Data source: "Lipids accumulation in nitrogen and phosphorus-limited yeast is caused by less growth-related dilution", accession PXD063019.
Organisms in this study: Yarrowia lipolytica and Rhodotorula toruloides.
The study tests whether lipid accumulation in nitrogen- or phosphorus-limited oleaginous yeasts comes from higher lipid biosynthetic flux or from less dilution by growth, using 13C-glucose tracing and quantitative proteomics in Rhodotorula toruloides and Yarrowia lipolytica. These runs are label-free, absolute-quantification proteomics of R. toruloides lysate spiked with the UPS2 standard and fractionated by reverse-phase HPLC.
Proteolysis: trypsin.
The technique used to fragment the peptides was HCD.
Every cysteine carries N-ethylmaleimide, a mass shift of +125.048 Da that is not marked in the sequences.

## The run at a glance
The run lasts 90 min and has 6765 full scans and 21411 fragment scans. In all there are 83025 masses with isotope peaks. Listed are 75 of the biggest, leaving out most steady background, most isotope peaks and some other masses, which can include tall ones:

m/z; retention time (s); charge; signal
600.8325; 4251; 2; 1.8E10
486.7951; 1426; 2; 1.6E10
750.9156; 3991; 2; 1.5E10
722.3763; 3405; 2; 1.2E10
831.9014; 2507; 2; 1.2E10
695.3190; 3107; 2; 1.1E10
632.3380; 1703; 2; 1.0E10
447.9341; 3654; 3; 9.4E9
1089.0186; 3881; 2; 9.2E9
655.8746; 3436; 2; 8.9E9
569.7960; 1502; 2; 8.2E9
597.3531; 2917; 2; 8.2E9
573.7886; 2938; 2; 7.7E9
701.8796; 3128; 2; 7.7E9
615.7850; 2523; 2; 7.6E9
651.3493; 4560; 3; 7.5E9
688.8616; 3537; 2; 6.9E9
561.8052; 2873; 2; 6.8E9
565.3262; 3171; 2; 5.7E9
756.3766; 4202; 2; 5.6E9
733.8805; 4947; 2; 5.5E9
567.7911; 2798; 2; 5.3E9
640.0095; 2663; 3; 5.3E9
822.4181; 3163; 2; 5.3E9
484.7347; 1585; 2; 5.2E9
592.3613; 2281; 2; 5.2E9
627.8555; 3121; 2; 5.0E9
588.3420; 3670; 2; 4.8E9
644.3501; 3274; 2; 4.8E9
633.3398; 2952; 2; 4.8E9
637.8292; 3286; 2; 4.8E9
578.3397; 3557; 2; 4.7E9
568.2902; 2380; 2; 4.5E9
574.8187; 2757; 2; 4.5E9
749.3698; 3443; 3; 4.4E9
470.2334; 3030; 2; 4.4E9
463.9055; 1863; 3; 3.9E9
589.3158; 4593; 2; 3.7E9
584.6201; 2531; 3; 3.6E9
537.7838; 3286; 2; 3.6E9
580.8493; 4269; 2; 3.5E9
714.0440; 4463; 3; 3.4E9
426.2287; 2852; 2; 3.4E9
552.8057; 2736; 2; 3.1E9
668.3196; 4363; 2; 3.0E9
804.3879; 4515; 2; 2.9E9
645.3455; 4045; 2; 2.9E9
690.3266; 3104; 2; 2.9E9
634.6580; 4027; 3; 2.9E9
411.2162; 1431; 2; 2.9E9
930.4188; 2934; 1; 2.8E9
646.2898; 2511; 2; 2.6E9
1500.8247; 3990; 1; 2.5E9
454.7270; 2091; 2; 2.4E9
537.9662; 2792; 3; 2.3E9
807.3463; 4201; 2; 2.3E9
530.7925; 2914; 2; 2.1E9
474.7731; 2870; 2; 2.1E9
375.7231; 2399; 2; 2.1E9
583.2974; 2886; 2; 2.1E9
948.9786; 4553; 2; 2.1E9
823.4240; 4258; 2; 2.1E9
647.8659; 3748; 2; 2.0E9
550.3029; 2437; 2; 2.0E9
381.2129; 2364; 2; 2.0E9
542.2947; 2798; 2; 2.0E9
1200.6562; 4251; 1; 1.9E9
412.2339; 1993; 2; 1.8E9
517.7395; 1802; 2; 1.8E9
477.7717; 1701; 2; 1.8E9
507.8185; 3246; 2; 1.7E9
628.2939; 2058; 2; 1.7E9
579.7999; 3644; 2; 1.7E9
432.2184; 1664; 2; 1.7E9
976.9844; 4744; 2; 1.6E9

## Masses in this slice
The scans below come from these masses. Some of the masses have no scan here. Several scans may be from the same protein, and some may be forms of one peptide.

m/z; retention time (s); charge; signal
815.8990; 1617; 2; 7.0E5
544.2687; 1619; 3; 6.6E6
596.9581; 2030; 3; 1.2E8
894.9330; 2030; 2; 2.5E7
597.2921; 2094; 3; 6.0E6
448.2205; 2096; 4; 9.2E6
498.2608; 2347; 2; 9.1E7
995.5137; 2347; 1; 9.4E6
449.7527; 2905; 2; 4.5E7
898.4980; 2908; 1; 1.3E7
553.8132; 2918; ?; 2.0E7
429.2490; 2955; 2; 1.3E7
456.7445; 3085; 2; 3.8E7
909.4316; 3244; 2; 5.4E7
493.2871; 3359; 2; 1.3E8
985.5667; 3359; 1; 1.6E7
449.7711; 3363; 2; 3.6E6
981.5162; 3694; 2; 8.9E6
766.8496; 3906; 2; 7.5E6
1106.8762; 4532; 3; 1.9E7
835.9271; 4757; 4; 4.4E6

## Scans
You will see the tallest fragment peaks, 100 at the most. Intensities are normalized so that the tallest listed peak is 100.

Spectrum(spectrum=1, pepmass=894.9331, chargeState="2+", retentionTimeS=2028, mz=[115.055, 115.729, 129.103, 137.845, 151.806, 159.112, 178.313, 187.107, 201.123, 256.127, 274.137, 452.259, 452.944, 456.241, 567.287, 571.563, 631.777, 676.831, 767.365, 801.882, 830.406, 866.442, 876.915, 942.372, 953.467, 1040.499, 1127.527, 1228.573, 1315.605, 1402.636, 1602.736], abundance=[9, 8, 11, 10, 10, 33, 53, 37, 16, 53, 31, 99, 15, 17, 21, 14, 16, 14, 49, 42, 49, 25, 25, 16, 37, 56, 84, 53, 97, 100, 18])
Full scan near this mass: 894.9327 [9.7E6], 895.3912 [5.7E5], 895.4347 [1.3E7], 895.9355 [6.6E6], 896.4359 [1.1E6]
Explained peaks: 452.259 is y4, 567.287 is y5, 767.365 is y7, 866.442 is y8, 953.467 is y9, 1040.499 is y10, 1127.527 is y11, 1228.573 is y12, 1315.605 is y13, 1402.636 is y14, 1602.736 is y16, 801.882 is y16++, 187.107 is b2, 274.137 is b3, 129.103 is y1-H2O, 256.127 is b3-H2O, 456.241 is b5-H2O, 159.112 is a2, 201.123 is internal SL
Interpretation: SVSLSSTSSSVAEDPAHK (0.99)
Source protein: Uncharacterized protein (FGENESH: predicted gene_5.224, A0A0K3CD47)

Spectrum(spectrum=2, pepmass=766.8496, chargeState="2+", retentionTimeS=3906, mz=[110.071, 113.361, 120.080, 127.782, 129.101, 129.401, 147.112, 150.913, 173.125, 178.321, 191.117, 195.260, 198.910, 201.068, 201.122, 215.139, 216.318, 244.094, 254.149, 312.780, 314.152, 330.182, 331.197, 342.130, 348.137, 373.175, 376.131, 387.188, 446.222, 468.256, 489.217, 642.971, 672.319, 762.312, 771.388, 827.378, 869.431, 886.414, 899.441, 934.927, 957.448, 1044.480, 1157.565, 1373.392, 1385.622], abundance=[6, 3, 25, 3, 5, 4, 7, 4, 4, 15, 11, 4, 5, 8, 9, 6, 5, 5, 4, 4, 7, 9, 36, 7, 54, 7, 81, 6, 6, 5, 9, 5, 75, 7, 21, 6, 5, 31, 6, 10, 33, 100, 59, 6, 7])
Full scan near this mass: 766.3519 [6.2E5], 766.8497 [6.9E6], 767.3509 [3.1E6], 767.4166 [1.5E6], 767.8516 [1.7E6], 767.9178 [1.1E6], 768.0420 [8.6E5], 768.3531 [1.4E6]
Explained peaks: 147.112 is y1, 331.197 is y3, 446.222 is y4, 672.319 is y6, 771.388 is y7, 886.414 is y8, 957.448 is y9, 1044.480 is y10, 1157.565 is y11, 1385.622 is y12, 376.131 is b2, 489.217 is b3, 762.312 is b6, 129.101 is y1-H2O, 348.137 is a2, 201.122 is internal IS, 342.130 is internal PED, 387.188 is internal ISAD, 120.080 is imm(F)
Interpretation: FCISADVPEDPSK (0.99)
Source protein: Lincomycin-condensing protein lmbA (FGENESH: predicted gene_12.279, A0A0K3CMQ4)

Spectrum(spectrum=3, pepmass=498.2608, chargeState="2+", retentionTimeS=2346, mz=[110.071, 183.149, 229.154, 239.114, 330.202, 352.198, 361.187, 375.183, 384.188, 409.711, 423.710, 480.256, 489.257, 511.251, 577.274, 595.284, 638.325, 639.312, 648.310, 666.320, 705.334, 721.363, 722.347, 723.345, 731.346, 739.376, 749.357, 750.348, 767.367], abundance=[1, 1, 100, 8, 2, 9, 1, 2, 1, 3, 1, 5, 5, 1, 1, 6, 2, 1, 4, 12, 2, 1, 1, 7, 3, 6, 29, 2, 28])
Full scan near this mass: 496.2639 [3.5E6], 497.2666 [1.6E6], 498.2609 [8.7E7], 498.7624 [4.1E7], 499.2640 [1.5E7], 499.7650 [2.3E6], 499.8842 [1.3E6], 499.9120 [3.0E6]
Explained peaks: 229.154 is y2, 330.202 is y3, 239.114 is b2, 352.198 is b3, 480.256 is b4, 595.284 is b5, 666.320 is b6, 767.367 is b7, 384.188 is b7++, 577.274 is b5-H2O, 648.310 is b6-H2O, 749.357 is b7-H2O, 750.348 is b7-NH3, 375.183 is b7-H2O++, 423.710 is b8-H2O++, 638.325 is a6, 739.376 is a7, 489.257 is precursor-H2O++, 110.071 is imm(H)
Interpretation: THLQDATPL (0.99)
Source protein: fumarate hydratase (FGENESH: predicted gene_5.217, A0A0K3CHZ0)

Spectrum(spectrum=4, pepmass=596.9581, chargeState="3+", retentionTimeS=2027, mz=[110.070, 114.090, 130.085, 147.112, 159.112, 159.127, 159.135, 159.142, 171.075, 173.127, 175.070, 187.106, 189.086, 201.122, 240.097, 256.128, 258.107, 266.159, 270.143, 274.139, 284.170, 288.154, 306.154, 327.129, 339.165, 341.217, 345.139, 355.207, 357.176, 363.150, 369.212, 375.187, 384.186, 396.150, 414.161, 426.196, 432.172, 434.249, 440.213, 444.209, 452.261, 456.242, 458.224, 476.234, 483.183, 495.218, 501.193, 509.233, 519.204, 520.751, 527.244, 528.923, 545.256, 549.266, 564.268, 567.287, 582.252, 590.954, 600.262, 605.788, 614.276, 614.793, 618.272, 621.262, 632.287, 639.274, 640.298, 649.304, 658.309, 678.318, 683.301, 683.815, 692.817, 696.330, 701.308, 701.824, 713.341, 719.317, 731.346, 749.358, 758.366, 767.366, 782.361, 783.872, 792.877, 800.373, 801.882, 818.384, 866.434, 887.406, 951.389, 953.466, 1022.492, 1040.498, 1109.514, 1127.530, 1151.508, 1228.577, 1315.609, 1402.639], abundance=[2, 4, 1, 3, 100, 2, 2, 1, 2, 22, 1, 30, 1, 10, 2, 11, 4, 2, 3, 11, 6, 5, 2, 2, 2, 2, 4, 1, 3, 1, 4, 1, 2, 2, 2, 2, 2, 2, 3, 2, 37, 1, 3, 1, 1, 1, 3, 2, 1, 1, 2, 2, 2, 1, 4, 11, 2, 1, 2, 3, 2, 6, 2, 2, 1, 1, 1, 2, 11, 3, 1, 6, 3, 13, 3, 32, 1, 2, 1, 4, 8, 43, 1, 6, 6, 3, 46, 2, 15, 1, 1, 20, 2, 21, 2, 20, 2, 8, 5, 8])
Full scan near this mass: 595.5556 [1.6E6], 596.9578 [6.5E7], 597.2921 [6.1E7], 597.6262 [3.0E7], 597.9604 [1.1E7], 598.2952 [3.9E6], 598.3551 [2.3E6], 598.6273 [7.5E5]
Same neutral mass as scan 1, in a different charge state and at about the same time. The peaks in common include scan 1's y8, y9, y10, y11, y12, y13, y14 and y16++.
Explained peaks: 147.112 is y1, 284.170 is y2, 355.207 is y3, 452.261 is y4, 567.287 is y5, 696.330 is y6, 767.366 is y7, 384.186 is y7++, 866.434 is y8, 953.466 is y9, 1040.498 is y10, 520.751 is y10++, 1127.530 is y11, 564.268 is y11++, 1228.577 is y12, 614.793 is y12++, 1315.609 is y13, 658.309 is y13++, 1402.639 is y14, 701.824 is y14++, 758.366 is y15++, 801.882 is y16++, 187.106 is b2, 274.139 is b3, 1022.492 is b11, 130.085 is y1-NH3, 266.159 is y2-H2O, 434.249 is y4-H2O, 678.318 is y6-H2O, 1109.514 is y11-H2O, 605.788 is y12-H2O++, 649.304 is y13-H2O++, 692.817 is y14-H2O++, 792.877 is y16-H2O++, 256.128 is b3-H2O, 369.212 is b4-H2O, 456.242 is b5-H2O, 818.384 is b9-H2O, 159.112 is a2, 590.954 is precursor-H2O+++, 171.075 is internal ST-H2O, 173.127 is internal SL-CO, 175.070 is internal SS, 189.086 is internal ST, 201.122 is internal SL, 270.143 is internal SLS-H2O, 288.154 is internal SLS, 306.154 is internal PAH, 363.150 is internal SSTS, 375.187 is internal SLSS, 110.070 is imm(H)
Interpretation: SVSLSSTSSSVAEDPAHK (0.99)
Source protein: Uncharacterized protein (FGENESH: predicted gene_5.224, A0A0K3CD47)

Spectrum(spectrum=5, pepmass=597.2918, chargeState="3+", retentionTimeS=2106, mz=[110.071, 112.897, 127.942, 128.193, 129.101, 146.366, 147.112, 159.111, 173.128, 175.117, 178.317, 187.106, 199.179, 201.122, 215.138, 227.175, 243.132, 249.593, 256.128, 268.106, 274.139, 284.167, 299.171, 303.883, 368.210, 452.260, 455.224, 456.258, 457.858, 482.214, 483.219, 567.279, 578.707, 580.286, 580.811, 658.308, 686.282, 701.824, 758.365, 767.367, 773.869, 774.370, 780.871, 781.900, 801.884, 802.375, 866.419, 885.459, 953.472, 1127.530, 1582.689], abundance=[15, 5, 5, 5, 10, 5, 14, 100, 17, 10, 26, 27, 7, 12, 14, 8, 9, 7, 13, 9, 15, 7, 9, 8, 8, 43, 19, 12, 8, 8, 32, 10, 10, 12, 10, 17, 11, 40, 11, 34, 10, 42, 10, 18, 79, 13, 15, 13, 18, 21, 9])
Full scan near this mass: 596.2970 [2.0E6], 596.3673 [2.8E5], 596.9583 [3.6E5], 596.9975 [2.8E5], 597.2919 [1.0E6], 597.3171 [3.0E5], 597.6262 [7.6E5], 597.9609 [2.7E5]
Explained peaks: 147.112 is y1, 284.167 is y2, 452.260 is y4, 567.279 is y5, 767.367 is y7, 953.472 is y9, 1127.530 is y11, 658.308 is y13++, 701.824 is y14++, 758.365 is y15++, 801.884 is y16++, 187.106 is b2, 274.139 is b3, 129.101 is y1-H2O, 256.128 is b3-H2O, 159.111 is a2, 173.128 is internal SL-CO, 201.122 is internal SL, 110.071 is imm(H)
Interpretation: SVSLSSTSSSVAEDPAHK as its M+1 isotope (0.99)
Source protein: Uncharacterized protein (FGENESH: predicted gene_5.224, A0A0K3CD47)

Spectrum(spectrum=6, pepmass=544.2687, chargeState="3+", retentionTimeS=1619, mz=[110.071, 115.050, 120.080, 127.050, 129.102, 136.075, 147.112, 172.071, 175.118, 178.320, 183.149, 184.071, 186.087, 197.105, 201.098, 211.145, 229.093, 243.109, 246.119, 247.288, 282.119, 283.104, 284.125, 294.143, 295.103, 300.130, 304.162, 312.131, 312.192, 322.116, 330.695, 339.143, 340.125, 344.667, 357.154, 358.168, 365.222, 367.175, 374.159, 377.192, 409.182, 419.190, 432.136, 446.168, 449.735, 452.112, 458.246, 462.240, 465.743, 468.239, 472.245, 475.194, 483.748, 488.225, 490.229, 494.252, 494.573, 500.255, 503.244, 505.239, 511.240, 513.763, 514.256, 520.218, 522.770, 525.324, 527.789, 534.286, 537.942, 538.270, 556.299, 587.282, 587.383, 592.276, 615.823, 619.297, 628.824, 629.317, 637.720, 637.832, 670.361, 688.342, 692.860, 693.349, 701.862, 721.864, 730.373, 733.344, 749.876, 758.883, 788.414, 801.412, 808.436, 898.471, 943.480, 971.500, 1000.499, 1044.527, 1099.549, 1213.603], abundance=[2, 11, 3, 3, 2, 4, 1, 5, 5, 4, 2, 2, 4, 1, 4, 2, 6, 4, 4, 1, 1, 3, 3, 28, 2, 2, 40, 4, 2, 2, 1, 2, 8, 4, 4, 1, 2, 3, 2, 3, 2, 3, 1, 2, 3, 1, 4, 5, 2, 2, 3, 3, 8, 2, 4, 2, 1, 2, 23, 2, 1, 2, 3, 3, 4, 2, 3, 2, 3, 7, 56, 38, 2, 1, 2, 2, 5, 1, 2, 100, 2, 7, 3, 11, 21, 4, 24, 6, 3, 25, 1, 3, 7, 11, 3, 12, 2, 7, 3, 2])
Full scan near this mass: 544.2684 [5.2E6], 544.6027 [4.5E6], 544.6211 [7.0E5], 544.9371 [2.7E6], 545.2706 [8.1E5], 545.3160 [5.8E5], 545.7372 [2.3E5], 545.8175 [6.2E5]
Explained peaks: 175.118 is y1, 304.162 is y2, 419.190 is y3, 490.229 is y4, 587.282 is y5, 294.143 is y5++, 344.667 is y6++, 801.412 is y7, 898.471 is y8, 449.735 is y8++, 527.789 is y9++, 556.299 is y10++, 637.832 is y11++, 701.862 is y12++, 730.373 is y13++, 758.883 is y14++, 115.050 is b2, 172.071 is b3, 229.093 is b4, 357.154 is b5, 520.218 is b6, 733.344 is b8, 367.175 is b8++, 943.480 is b10, 472.245 is b10++, 1044.527 is b11, 522.770 is b11++, 628.824 is y11-H2O++, 629.317 is y11-NH3++, 692.860 is y12-H2O++, 693.349 is y12-NH3++, 721.864 is y13-NH3++, 749.876 is y14-H2O++, 339.143 is b5-H2O, 340.125 is b5-NH3, 358.168 is b8-H2O++, 513.763 is b11-H2O++, 514.256 is b11-NH3++, 201.098 is a4, 538.270 is precursor-H2O+++, 183.149 is internal PL-CO, 186.087 is internal GQ, 211.145 is internal PL, 243.109 is internal GGQ, 284.125 is internal PAD, 300.130 is internal GGGQ, 312.192 is internal PLT, 377.192 is internal YGR, 136.075 is imm(Y)
Interpretation: GGGGQYGRPLTPADER (0.99)
Source protein: BY PROTMAP: gi|342320511|gb|EGU12451.1| Proteophosphoglycan ppg4 [Rhodotorula glutinis ATCC 204091] (FGENESH: predicted gene_7.175, A0A0K3CDX0)

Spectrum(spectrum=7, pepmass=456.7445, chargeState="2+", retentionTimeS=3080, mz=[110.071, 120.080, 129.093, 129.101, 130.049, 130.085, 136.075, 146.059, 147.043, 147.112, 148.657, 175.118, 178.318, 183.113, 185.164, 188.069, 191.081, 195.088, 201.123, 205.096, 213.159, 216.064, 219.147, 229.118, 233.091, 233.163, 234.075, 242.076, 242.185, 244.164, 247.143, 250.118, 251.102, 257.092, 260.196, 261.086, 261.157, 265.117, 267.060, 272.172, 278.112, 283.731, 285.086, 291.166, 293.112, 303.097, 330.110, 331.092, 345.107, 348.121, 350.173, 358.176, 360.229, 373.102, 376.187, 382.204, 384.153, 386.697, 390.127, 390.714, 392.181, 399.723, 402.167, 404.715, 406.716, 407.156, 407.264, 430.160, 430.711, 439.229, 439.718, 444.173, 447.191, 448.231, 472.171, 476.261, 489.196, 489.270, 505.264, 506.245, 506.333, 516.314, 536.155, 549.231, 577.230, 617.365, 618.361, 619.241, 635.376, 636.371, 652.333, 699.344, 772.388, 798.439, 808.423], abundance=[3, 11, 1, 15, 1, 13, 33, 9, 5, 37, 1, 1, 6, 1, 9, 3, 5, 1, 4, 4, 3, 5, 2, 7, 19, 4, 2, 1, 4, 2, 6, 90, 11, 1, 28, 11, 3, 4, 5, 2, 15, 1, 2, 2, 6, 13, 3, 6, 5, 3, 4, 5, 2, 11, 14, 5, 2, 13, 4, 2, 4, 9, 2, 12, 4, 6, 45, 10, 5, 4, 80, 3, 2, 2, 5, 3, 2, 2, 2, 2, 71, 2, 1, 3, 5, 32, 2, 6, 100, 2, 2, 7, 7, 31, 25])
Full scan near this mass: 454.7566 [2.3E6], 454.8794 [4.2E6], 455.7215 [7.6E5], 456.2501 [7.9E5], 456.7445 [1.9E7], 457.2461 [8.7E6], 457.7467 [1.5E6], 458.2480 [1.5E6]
Explained peaks: 147.112 is y1, 260.196 is y2, 407.264 is y3, 506.333 is y4, 635.376 is y5, 798.439 is y6, 399.723 is y6++, 278.112 is b2, 407.156 is b3, 129.101 is y1-H2O, 130.085 is y1-NH3, 242.185 is y2-H2O, 617.365 is y5-H2O, 390.714 is y6-H2O++, 261.086 is b2-NH3, 390.127 is b3-NH3, 489.196 is b4-NH3, 250.118 is a2, 448.231 is precursor-NH3++, 201.123 is internal EV-CO, 219.147 is internal VF-CO, 229.118 is internal EV, 233.163 is internal FL-CO, 247.143 is internal VF, 261.157 is internal FL, 265.117 is internal YE-CO, 293.112 is internal YE, 358.176 is internal EVF-H2O, 360.229 is internal VFL, 376.187 is internal EVF, 392.181 is internal YEV, 489.270 is internal EVFL, 120.080 is imm(F), 136.075 is imm(Y)
Interpretation: NYEVFLK (0.65) / NYEVFIK (0.35)
Source protein: Lincomycin-condensing protein lmbA (FGENESH: predicted gene_12.279, A0A0K3CMQ4)

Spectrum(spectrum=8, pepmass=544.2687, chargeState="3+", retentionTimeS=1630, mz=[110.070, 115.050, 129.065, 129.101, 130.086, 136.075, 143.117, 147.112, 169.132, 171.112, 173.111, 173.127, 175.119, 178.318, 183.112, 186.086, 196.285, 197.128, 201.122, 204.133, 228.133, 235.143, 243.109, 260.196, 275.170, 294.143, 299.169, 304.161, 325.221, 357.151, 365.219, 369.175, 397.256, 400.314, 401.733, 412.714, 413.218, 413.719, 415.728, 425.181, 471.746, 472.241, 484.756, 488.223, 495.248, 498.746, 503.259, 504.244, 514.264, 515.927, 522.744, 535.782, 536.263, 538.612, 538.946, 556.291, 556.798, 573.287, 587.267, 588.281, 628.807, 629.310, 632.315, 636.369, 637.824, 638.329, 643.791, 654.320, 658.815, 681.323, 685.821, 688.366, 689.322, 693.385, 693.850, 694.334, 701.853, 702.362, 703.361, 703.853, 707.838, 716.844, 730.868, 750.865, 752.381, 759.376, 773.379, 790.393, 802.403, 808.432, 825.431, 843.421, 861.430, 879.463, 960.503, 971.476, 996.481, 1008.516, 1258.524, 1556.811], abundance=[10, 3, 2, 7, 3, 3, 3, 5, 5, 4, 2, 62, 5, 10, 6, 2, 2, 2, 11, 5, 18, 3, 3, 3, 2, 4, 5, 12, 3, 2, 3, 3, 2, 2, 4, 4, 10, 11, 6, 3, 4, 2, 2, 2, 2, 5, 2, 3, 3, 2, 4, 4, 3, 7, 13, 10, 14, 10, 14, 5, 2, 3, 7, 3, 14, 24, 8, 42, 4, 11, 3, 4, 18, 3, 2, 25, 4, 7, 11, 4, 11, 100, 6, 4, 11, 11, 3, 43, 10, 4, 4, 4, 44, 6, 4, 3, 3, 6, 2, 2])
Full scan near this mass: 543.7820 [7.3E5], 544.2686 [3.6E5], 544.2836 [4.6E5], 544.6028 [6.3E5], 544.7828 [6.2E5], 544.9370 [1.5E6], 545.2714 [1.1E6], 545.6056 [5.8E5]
Same precursor as scan 6 and at about the same time. The peaks in common include scan 6's b10++, y1, y2, y5, y5++, y10++, y11++ and y12++.
Explained peaks: 175.119 is y1, 304.161 is y2, 587.267 is y5, 294.143 is y5++, 556.291 is y10++, 637.824 is y11++, 701.853 is y12++, 115.050 is b2, 357.151 is b5, 472.241 is b10++, 629.310 is y11-NH3++, 136.075 is imm(Y)
Interpretation: GGGGQYGRPLTPADER (0.90)
Source protein: BY PROTMAP: gi|342320511|gb|EGU12451.1| Proteophosphoglycan ppg4 [Rhodotorula glutinis ATCC 204091] (FGENESH: predicted gene_7.175, A0A0K3CDX0)

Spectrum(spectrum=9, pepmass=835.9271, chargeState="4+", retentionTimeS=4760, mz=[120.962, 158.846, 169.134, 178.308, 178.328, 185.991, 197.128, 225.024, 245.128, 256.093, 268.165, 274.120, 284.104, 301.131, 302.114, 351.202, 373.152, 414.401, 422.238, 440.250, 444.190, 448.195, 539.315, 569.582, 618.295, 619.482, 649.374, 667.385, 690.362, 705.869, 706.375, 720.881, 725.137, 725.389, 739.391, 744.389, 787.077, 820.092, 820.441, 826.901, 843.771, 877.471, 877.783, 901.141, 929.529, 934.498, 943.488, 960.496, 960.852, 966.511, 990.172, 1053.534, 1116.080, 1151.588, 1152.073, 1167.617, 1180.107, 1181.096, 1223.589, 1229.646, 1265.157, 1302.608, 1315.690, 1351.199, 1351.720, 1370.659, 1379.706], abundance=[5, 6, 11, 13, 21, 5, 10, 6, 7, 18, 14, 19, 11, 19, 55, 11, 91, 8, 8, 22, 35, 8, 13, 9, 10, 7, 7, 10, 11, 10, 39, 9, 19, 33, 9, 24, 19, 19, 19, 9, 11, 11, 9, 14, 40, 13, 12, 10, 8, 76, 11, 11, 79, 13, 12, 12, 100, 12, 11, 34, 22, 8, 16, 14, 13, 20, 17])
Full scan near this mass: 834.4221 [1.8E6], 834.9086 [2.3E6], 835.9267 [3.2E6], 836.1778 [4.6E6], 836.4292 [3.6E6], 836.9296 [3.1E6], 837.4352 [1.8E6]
Explained peaks: 929.529 is y9, 1379.706 is y13, 690.362 is y13++, 943.488 is y19++, 1116.080 is y22++, 744.389 is y22+++, 1151.588 is y23++, 1180.107 is y24++, 787.077 is y24+++, 1229.646 is y25++, 820.092 is y25+++, 1265.157 is y26++, 843.771 is y26+++, 1315.690 is y27++, 877.471 is y27+++, 1351.199 is y28++, 901.141 is y28+++, 966.511 is y30+++, 990.172 is y31+++, 302.114 is b2, 373.152 is b3, 444.190 is b4, 934.498 is y19-H2O++, 284.104 is b2-H2O, 274.120 is a2, 169.134 is internal PV-CO, 197.128 is internal PV, 268.165 is internal APV, 440.250 is internal PVATA
Interpretation: DWAAPVATAVGAPTFGHAAGLPSHEPVAATLMAR (0.90)
Source protein: BY PROTMAP: gi|342320511|gb|EGU12451.1| Proteophosphoglycan ppg4 [Rhodotorula glutinis ATCC 204091] (FGENESH: predicted gene_7.175, A0A0K3CDX0)

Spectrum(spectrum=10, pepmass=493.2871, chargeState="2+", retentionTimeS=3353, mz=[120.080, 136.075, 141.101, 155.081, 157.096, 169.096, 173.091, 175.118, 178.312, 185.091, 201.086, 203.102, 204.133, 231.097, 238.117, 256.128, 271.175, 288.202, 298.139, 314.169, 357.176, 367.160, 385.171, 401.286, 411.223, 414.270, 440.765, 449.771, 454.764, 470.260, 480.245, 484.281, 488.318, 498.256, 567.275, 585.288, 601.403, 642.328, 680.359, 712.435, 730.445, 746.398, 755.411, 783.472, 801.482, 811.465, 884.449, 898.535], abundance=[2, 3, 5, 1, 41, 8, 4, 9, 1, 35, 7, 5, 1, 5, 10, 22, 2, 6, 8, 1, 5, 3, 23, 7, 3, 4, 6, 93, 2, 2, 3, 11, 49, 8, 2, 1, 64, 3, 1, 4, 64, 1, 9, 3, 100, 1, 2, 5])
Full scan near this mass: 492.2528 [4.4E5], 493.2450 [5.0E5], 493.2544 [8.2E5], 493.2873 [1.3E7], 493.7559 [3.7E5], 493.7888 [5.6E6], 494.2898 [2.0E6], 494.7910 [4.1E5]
Explained peaks: 175.118 is y1, 288.202 is y2, 401.286 is y3, 488.318 is y4, 601.403 is y5, 730.445 is y6, 801.482 is y7, 898.535 is y8, 449.771 is y8++, 185.091 is b2, 256.128 is b3, 385.171 is b4, 498.256 is b5, 585.288 is b6, 271.175 is y2-NH3, 712.435 is y6-H2O, 783.472 is y7-H2O, 440.765 is y8-H2O++, 238.117 is b3-H2O, 367.160 is b4-H2O, 480.245 is b5-H2O, 567.275 is b6-H2O, 680.359 is b7-H2O, 157.096 is a2, 357.176 is a4, 470.260 is a5, 484.281 is precursor-H2O++, 141.101 is internal PA-CO, 169.096 is internal PA, 173.091 is internal AE-CO, 201.086 is internal AE, 298.139 is internal PAE, 314.169 is internal AEL, 411.223 is internal PAEL
Interpretation: SPAELSILR (0.99)
Source protein: Uncharacterized protein (FGENESH: predicted gene_5.224, A0A0K3CD47)

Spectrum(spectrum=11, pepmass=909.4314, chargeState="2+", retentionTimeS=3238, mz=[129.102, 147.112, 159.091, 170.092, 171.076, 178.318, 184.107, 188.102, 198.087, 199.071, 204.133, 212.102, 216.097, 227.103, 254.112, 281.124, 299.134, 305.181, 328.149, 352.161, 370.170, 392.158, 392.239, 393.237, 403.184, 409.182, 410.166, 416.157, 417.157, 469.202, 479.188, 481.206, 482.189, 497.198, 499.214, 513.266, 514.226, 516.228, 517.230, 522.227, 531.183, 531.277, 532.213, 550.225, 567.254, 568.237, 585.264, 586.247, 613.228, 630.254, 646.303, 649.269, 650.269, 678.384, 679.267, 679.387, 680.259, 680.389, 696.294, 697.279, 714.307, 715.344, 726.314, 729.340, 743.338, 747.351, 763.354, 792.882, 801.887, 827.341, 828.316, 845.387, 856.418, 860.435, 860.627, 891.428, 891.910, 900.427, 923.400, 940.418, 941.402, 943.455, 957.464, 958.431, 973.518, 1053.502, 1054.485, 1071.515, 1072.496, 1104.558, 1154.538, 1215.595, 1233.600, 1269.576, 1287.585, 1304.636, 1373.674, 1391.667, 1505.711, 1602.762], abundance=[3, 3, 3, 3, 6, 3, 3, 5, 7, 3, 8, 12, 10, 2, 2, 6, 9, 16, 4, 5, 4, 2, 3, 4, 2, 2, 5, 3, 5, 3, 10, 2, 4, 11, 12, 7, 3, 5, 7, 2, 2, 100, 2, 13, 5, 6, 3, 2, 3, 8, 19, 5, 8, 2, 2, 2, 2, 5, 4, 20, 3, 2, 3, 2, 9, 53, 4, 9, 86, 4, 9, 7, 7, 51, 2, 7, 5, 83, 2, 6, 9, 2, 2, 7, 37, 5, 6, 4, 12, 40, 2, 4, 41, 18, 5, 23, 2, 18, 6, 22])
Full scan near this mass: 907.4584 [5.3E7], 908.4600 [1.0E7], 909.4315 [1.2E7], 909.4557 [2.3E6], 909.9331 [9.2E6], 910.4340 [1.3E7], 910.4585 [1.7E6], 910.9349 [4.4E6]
Explained peaks: 147.112 is y1, 204.133 is y2, 305.181 is y3, 531.277 is y5, 646.303 is y6, 747.351 is y7, 860.435 is y8, 973.518 is y9, 1104.558 is y10, 1233.600 is y11, 1304.636 is y12, 1391.667 is y13, 1505.711 is y14, 1602.762 is y15, 801.887 is y15++, 216.097 is b2, 514.226 is b5, 585.264 is b6, 714.307 is b7, 958.431 is b9, 1071.515 is b10, 1287.585 is b12, 129.102 is y1-H2O, 513.266 is y5-H2O, 729.340 is y7-H2O, 1215.595 is y11-H2O, 792.882 is y15-H2O++, 198.087 is b2-H2O, 199.071 is b2-NH3, 409.182 is b4-H2O, 410.166 is b4-NH3, 497.198 is b5-NH3, 567.254 is b6-H2O, 568.237 is b6-NH3, 696.294 is b7-H2O, 697.279 is b7-NH3, 827.341 is b8-H2O, 828.316 is b8-NH3, 940.418 is b9-H2O, 941.402 is b9-NH3, 1053.502 is b10-H2O, 1054.485 is b10-NH3, 1154.538 is b11-H2O, 1269.576 is b12-H2O, 188.102 is a2, 900.427 is precursor-H2O++, 184.107 is internal PN-CO, 212.102 is internal PN, 227.103 is internal PE, 281.124 is internal SPN-H2O, 299.134 is internal SPN, 328.149 is internal PET, 370.170 is internal PNSA, 499.214 is internal PNSAE, 630.254 is internal PNSAEM
Interpretation: QSPNSAEMLITDPETGK (0.99)
Source protein: Lincomycin-condensing protein lmbA (FGENESH: predicted gene_12.279, A0A0K3CMQ4)

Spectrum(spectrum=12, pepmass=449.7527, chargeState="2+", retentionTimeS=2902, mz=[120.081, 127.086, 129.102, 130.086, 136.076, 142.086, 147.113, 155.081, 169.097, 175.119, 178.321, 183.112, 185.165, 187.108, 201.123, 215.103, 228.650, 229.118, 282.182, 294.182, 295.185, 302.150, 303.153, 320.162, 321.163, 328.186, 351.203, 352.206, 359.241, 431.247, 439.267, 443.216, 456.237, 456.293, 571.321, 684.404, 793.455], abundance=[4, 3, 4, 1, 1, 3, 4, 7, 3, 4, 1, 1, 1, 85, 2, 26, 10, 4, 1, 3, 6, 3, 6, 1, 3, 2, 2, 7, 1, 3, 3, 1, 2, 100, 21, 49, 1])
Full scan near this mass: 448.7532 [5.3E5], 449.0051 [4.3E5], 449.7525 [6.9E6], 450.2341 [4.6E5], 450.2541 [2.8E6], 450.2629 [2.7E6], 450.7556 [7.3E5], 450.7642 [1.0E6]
Explained peaks: 175.119 is y1, 359.241 is y3, 456.293 is y4, 228.650 is y4++, 571.321 is y5, 684.404 is y6, 215.103 is b2, 328.186 is b3, 443.216 is b4, 439.267 is y4-NH3, 187.108 is a2, 169.097 is internal PA, 201.123 is internal LD-CO, 229.118 is internal LD, 282.182 is internal PAI
Interpretation: DVLDPAIR (0.99)
Source protein: Lincomycin-condensing protein lmbA (FGENESH: predicted gene_12.279, A0A0K3CMQ4)

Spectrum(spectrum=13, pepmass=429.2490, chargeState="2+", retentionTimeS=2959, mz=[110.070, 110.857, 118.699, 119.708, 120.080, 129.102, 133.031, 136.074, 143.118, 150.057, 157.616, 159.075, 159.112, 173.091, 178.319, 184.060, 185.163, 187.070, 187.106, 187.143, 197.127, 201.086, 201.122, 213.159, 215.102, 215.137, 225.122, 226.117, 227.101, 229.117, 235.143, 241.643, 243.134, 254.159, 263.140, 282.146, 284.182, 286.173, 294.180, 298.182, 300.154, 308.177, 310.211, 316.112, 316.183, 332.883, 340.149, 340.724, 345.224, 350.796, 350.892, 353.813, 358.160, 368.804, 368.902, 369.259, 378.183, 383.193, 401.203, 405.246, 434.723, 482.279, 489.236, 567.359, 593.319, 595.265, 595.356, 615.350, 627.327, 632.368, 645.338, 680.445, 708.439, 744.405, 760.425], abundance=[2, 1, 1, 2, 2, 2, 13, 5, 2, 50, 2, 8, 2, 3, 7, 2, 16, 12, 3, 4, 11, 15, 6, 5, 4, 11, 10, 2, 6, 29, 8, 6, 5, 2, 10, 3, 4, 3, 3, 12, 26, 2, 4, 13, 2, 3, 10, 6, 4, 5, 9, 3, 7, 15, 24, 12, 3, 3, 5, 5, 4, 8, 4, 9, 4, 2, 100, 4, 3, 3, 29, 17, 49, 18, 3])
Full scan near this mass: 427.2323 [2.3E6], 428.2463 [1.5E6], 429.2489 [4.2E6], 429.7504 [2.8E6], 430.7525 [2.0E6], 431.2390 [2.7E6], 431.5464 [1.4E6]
Explained peaks: 150.057 is y1, 263.140 is y2, 489.236 is y4, 645.338 is y5, 744.405 is y6, 213.159 is b2, 369.259 is b3, 595.356 is b5, 298.182 is b5++, 708.439 is b6, 627.327 is y5-H2O, 185.163 is a2, 567.359 is a5, 680.445 is a6, 215.137 is internal EL-CO, 225.122 is internal EL-H2O, 227.101 is internal PE, 243.134 is internal EL, 254.159 is internal RP
Interpretation: LVRPELM (0.95)
Source protein: fumarate hydratase (FGENESH: predicted gene_5.217, A0A0K3CHZ0)

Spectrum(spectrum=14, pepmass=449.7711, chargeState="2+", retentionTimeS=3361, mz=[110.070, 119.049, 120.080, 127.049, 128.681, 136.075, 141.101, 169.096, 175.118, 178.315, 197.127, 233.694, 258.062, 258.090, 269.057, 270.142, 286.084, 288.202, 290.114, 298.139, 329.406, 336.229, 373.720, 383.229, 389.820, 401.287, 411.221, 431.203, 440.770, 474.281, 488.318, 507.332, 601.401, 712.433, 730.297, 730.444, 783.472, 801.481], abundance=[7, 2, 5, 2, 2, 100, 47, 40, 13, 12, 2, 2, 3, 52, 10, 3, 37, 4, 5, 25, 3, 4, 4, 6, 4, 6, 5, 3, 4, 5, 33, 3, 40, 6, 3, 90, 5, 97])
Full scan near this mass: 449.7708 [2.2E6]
Relative to scan 10, the neutral mass is about 87.03 Da lighter. Recurring here: that scan's y1, y2, y3, y4, y5, y6 and y7. Moved by the same mass: that scan's b3 to 169.096 (b2 here), b4 to 298.139 (b3 here), b5 to 411.221 (b4 here).
Explained peaks: 175.118 is y1, 288.202 is y2, 401.287 is y3, 488.318 is y4, 601.401 is y5, 730.444 is y6, 801.481 is y7, 169.096 is b2, 298.139 is b3, 411.221 is b4, 712.433 is y6-H2O, 783.472 is y7-H2O, 141.101 is a2, 270.142 is a3, 383.229 is a4, 440.770 is precursor-H2O++
Interpretation: PAELSILR (0.99)
Source protein: Uncharacterized protein (FGENESH: predicted gene_5.224, A0A0K3CD47)

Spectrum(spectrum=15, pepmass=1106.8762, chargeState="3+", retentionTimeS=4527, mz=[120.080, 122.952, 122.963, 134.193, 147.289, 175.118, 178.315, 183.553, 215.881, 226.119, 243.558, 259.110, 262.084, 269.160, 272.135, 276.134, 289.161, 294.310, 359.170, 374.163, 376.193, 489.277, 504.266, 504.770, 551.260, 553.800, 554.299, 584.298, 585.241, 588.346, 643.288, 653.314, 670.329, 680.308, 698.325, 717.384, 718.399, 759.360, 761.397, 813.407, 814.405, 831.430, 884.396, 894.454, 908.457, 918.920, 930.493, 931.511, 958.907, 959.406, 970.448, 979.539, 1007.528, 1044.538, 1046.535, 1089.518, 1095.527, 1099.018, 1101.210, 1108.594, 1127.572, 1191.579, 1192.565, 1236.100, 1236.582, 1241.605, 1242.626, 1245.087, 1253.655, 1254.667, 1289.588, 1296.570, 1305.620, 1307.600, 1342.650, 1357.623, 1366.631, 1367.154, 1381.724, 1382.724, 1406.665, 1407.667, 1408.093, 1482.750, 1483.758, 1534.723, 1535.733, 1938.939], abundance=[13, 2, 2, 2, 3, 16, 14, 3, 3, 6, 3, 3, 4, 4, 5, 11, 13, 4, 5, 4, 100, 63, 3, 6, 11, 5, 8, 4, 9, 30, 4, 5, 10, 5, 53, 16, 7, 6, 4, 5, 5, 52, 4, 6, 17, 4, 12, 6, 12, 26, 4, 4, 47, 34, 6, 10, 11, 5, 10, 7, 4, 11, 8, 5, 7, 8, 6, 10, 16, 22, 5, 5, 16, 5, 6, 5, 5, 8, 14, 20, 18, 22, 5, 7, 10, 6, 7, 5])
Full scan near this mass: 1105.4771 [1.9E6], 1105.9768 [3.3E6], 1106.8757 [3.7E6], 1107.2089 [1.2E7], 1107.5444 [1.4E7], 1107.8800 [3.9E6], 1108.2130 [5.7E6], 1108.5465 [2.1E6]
Explained peaks: 175.118 is y1, 289.161 is y2, 376.193 is y3, 489.277 is y4, 588.346 is y5, 717.384 is y6, 831.430 is y7, 930.493 is y8, 1044.538 is y9, 1191.579 is y10, 1305.620 is y11, 653.314 is y11++, 1406.665 is y12, 1534.723 is y13, 918.920 is y17++, 551.260 is b5, 276.134 is b5++, 698.325 is b6, 908.457 is b8, 1007.528 is b9, 504.266 is b9++, 553.800 is b10++, 1253.655 is b11, 1381.724 is b12, 1482.750 is b13, 272.135 is y2-NH3, 359.170 is y3-NH3, 813.407 is y7-H2O, 814.405 is y7-NH3, 1127.572 is y10-CH4SO, 759.360 is y13-NH3++, 680.308 is b6-H2O, 761.397 is b14-H2O++, 1236.100 is b23-NH3++, 1357.623 is b25-NH3++, 670.329 is a6, 979.539 is a9, 1101.210 is precursor-NH3+++, 262.084 is internal NM(ox), 374.163 is internal QTGS, 120.080 is imm(F), 1254.667 is b11 isotope, 1382.724 is b12 isotope, 1407.667 is y12 isotope, 1483.758 is b13 isotope, 1535.733 is y13 isotope
Interpretation: IGQDHFPLVVFQTGSGTQTNM(ox)NVNEVISNR (0.99)
Source protein: fumarate hydratase (FGENESH: predicted gene_5.217, A0A0K3CHZ0)

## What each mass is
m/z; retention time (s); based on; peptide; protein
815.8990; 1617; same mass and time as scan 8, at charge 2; GGGGQYGRPLTPADER; BY PROTMAP: gi|342320511|gb|EGU12451.1| Proteophosphoglycan ppg4 [Rhodotorula glutinis ATCC 204091] (A0A0K3CDX0)
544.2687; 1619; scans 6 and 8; GGGGQYGRPLTPADER; BY PROTMAP: gi|342320511|gb|EGU12451.1| Proteophosphoglycan ppg4 [Rhodotorula glutinis ATCC 204091] (A0A0K3CDX0)
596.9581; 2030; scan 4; SVSLSSTSSSVAEDPAHK; Uncharacterized protein (A0A0K3CD47)
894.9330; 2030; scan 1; SVSLSSTSSSVAEDPAHK; Uncharacterized protein (A0A0K3CD47)
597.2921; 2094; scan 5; SVSLSSTSSSVAEDPAHK as its M+1 isotope; Uncharacterized protein (A0A0K3CD47)
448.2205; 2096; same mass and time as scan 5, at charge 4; SVSLSSTSSSVAEDPAHK as its M+1 isotope; Uncharacterized protein (A0A0K3CD47)
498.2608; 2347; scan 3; THLQDATPL; fumarate hydratase (A0A0K3CHZ0)
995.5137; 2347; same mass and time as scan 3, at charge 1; THLQDATPL; fumarate hydratase (A0A0K3CHZ0)
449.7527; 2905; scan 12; DVLDPAIR; Lincomycin-condensing protein lmbA (A0A0K3CMQ4)
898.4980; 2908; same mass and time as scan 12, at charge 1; DVLDPAIR; Lincomycin-condensing protein lmbA (A0A0K3CMQ4)
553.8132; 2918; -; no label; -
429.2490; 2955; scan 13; LVRPELM; fumarate hydratase (A0A0K3CHZ0)
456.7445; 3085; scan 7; NYEVFLK (I or L uncertain); Lincomycin-condensing protein lmbA (A0A0K3CMQ4)
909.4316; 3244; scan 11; QSPNSAEMLITDPETGK; Lincomycin-condensing protein lmbA (A0A0K3CMQ4)
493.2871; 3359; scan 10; SPAELSILR; Uncharacterized protein (A0A0K3CD47)
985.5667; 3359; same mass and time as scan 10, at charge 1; SPAELSILR; Uncharacterized protein (A0A0K3CD47)
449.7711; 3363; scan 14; PAELSILR; Uncharacterized protein (A0A0K3CD47)
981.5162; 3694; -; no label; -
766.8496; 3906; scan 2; FCISADVPEDPSK; Lincomycin-condensing protein lmbA (A0A0K3CMQ4)
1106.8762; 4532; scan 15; IGQDHFPLVVFQTGSGTQTNM(ox)NVNEVISNR; fumarate hydratase (A0A0K3CHZ0)
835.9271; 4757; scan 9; DWAAPVATAVGAPTFGHAAGLPSHEPVAATLMAR; BY PROTMAP: gi|342320511|gb|EGU12451.1| Proteophosphoglycan ppg4 [Rhodotorula glutinis ATCC 204091] (A0A0K3CDX0)

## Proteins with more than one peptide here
- Scans 1, 4, 5, 10 and 14: 3 peptides of Uncharacterized protein (FGENESH: predicted gene_5.224, A0A0K3CD47). These scans cover residues 451-468 and 502-510 of its 858 residues.
- Scans 2, 7, 11 and 12: 4 peptides of Lincomycin-condensing protein lmbA (FGENESH: predicted gene_12.279, A0A0K3CMQ4). These scans cover residues 156-163, 182-205 and 505-517 of its 587 residues.
- Scans 3, 13 and 15: 3 peptides of fumarate hydratase (FGENESH: predicted gene_5.217, A0A0K3CHZ0). These scans cover residues 96-125, 199-207 and 465-471 of its 477 residues.
- Scans 6, 8 and 9: 2 peptides of BY PROTMAP: gi|342320511|gb|EGU12451.1| Proteophosphoglycan ppg4 [Rhodotorula glutinis ATCC 204091] (FGENESH: predicted gene_7.175, A0A0K3CDX0). These scans cover residues 442-475 and 1097-1112 of its 1473 residues.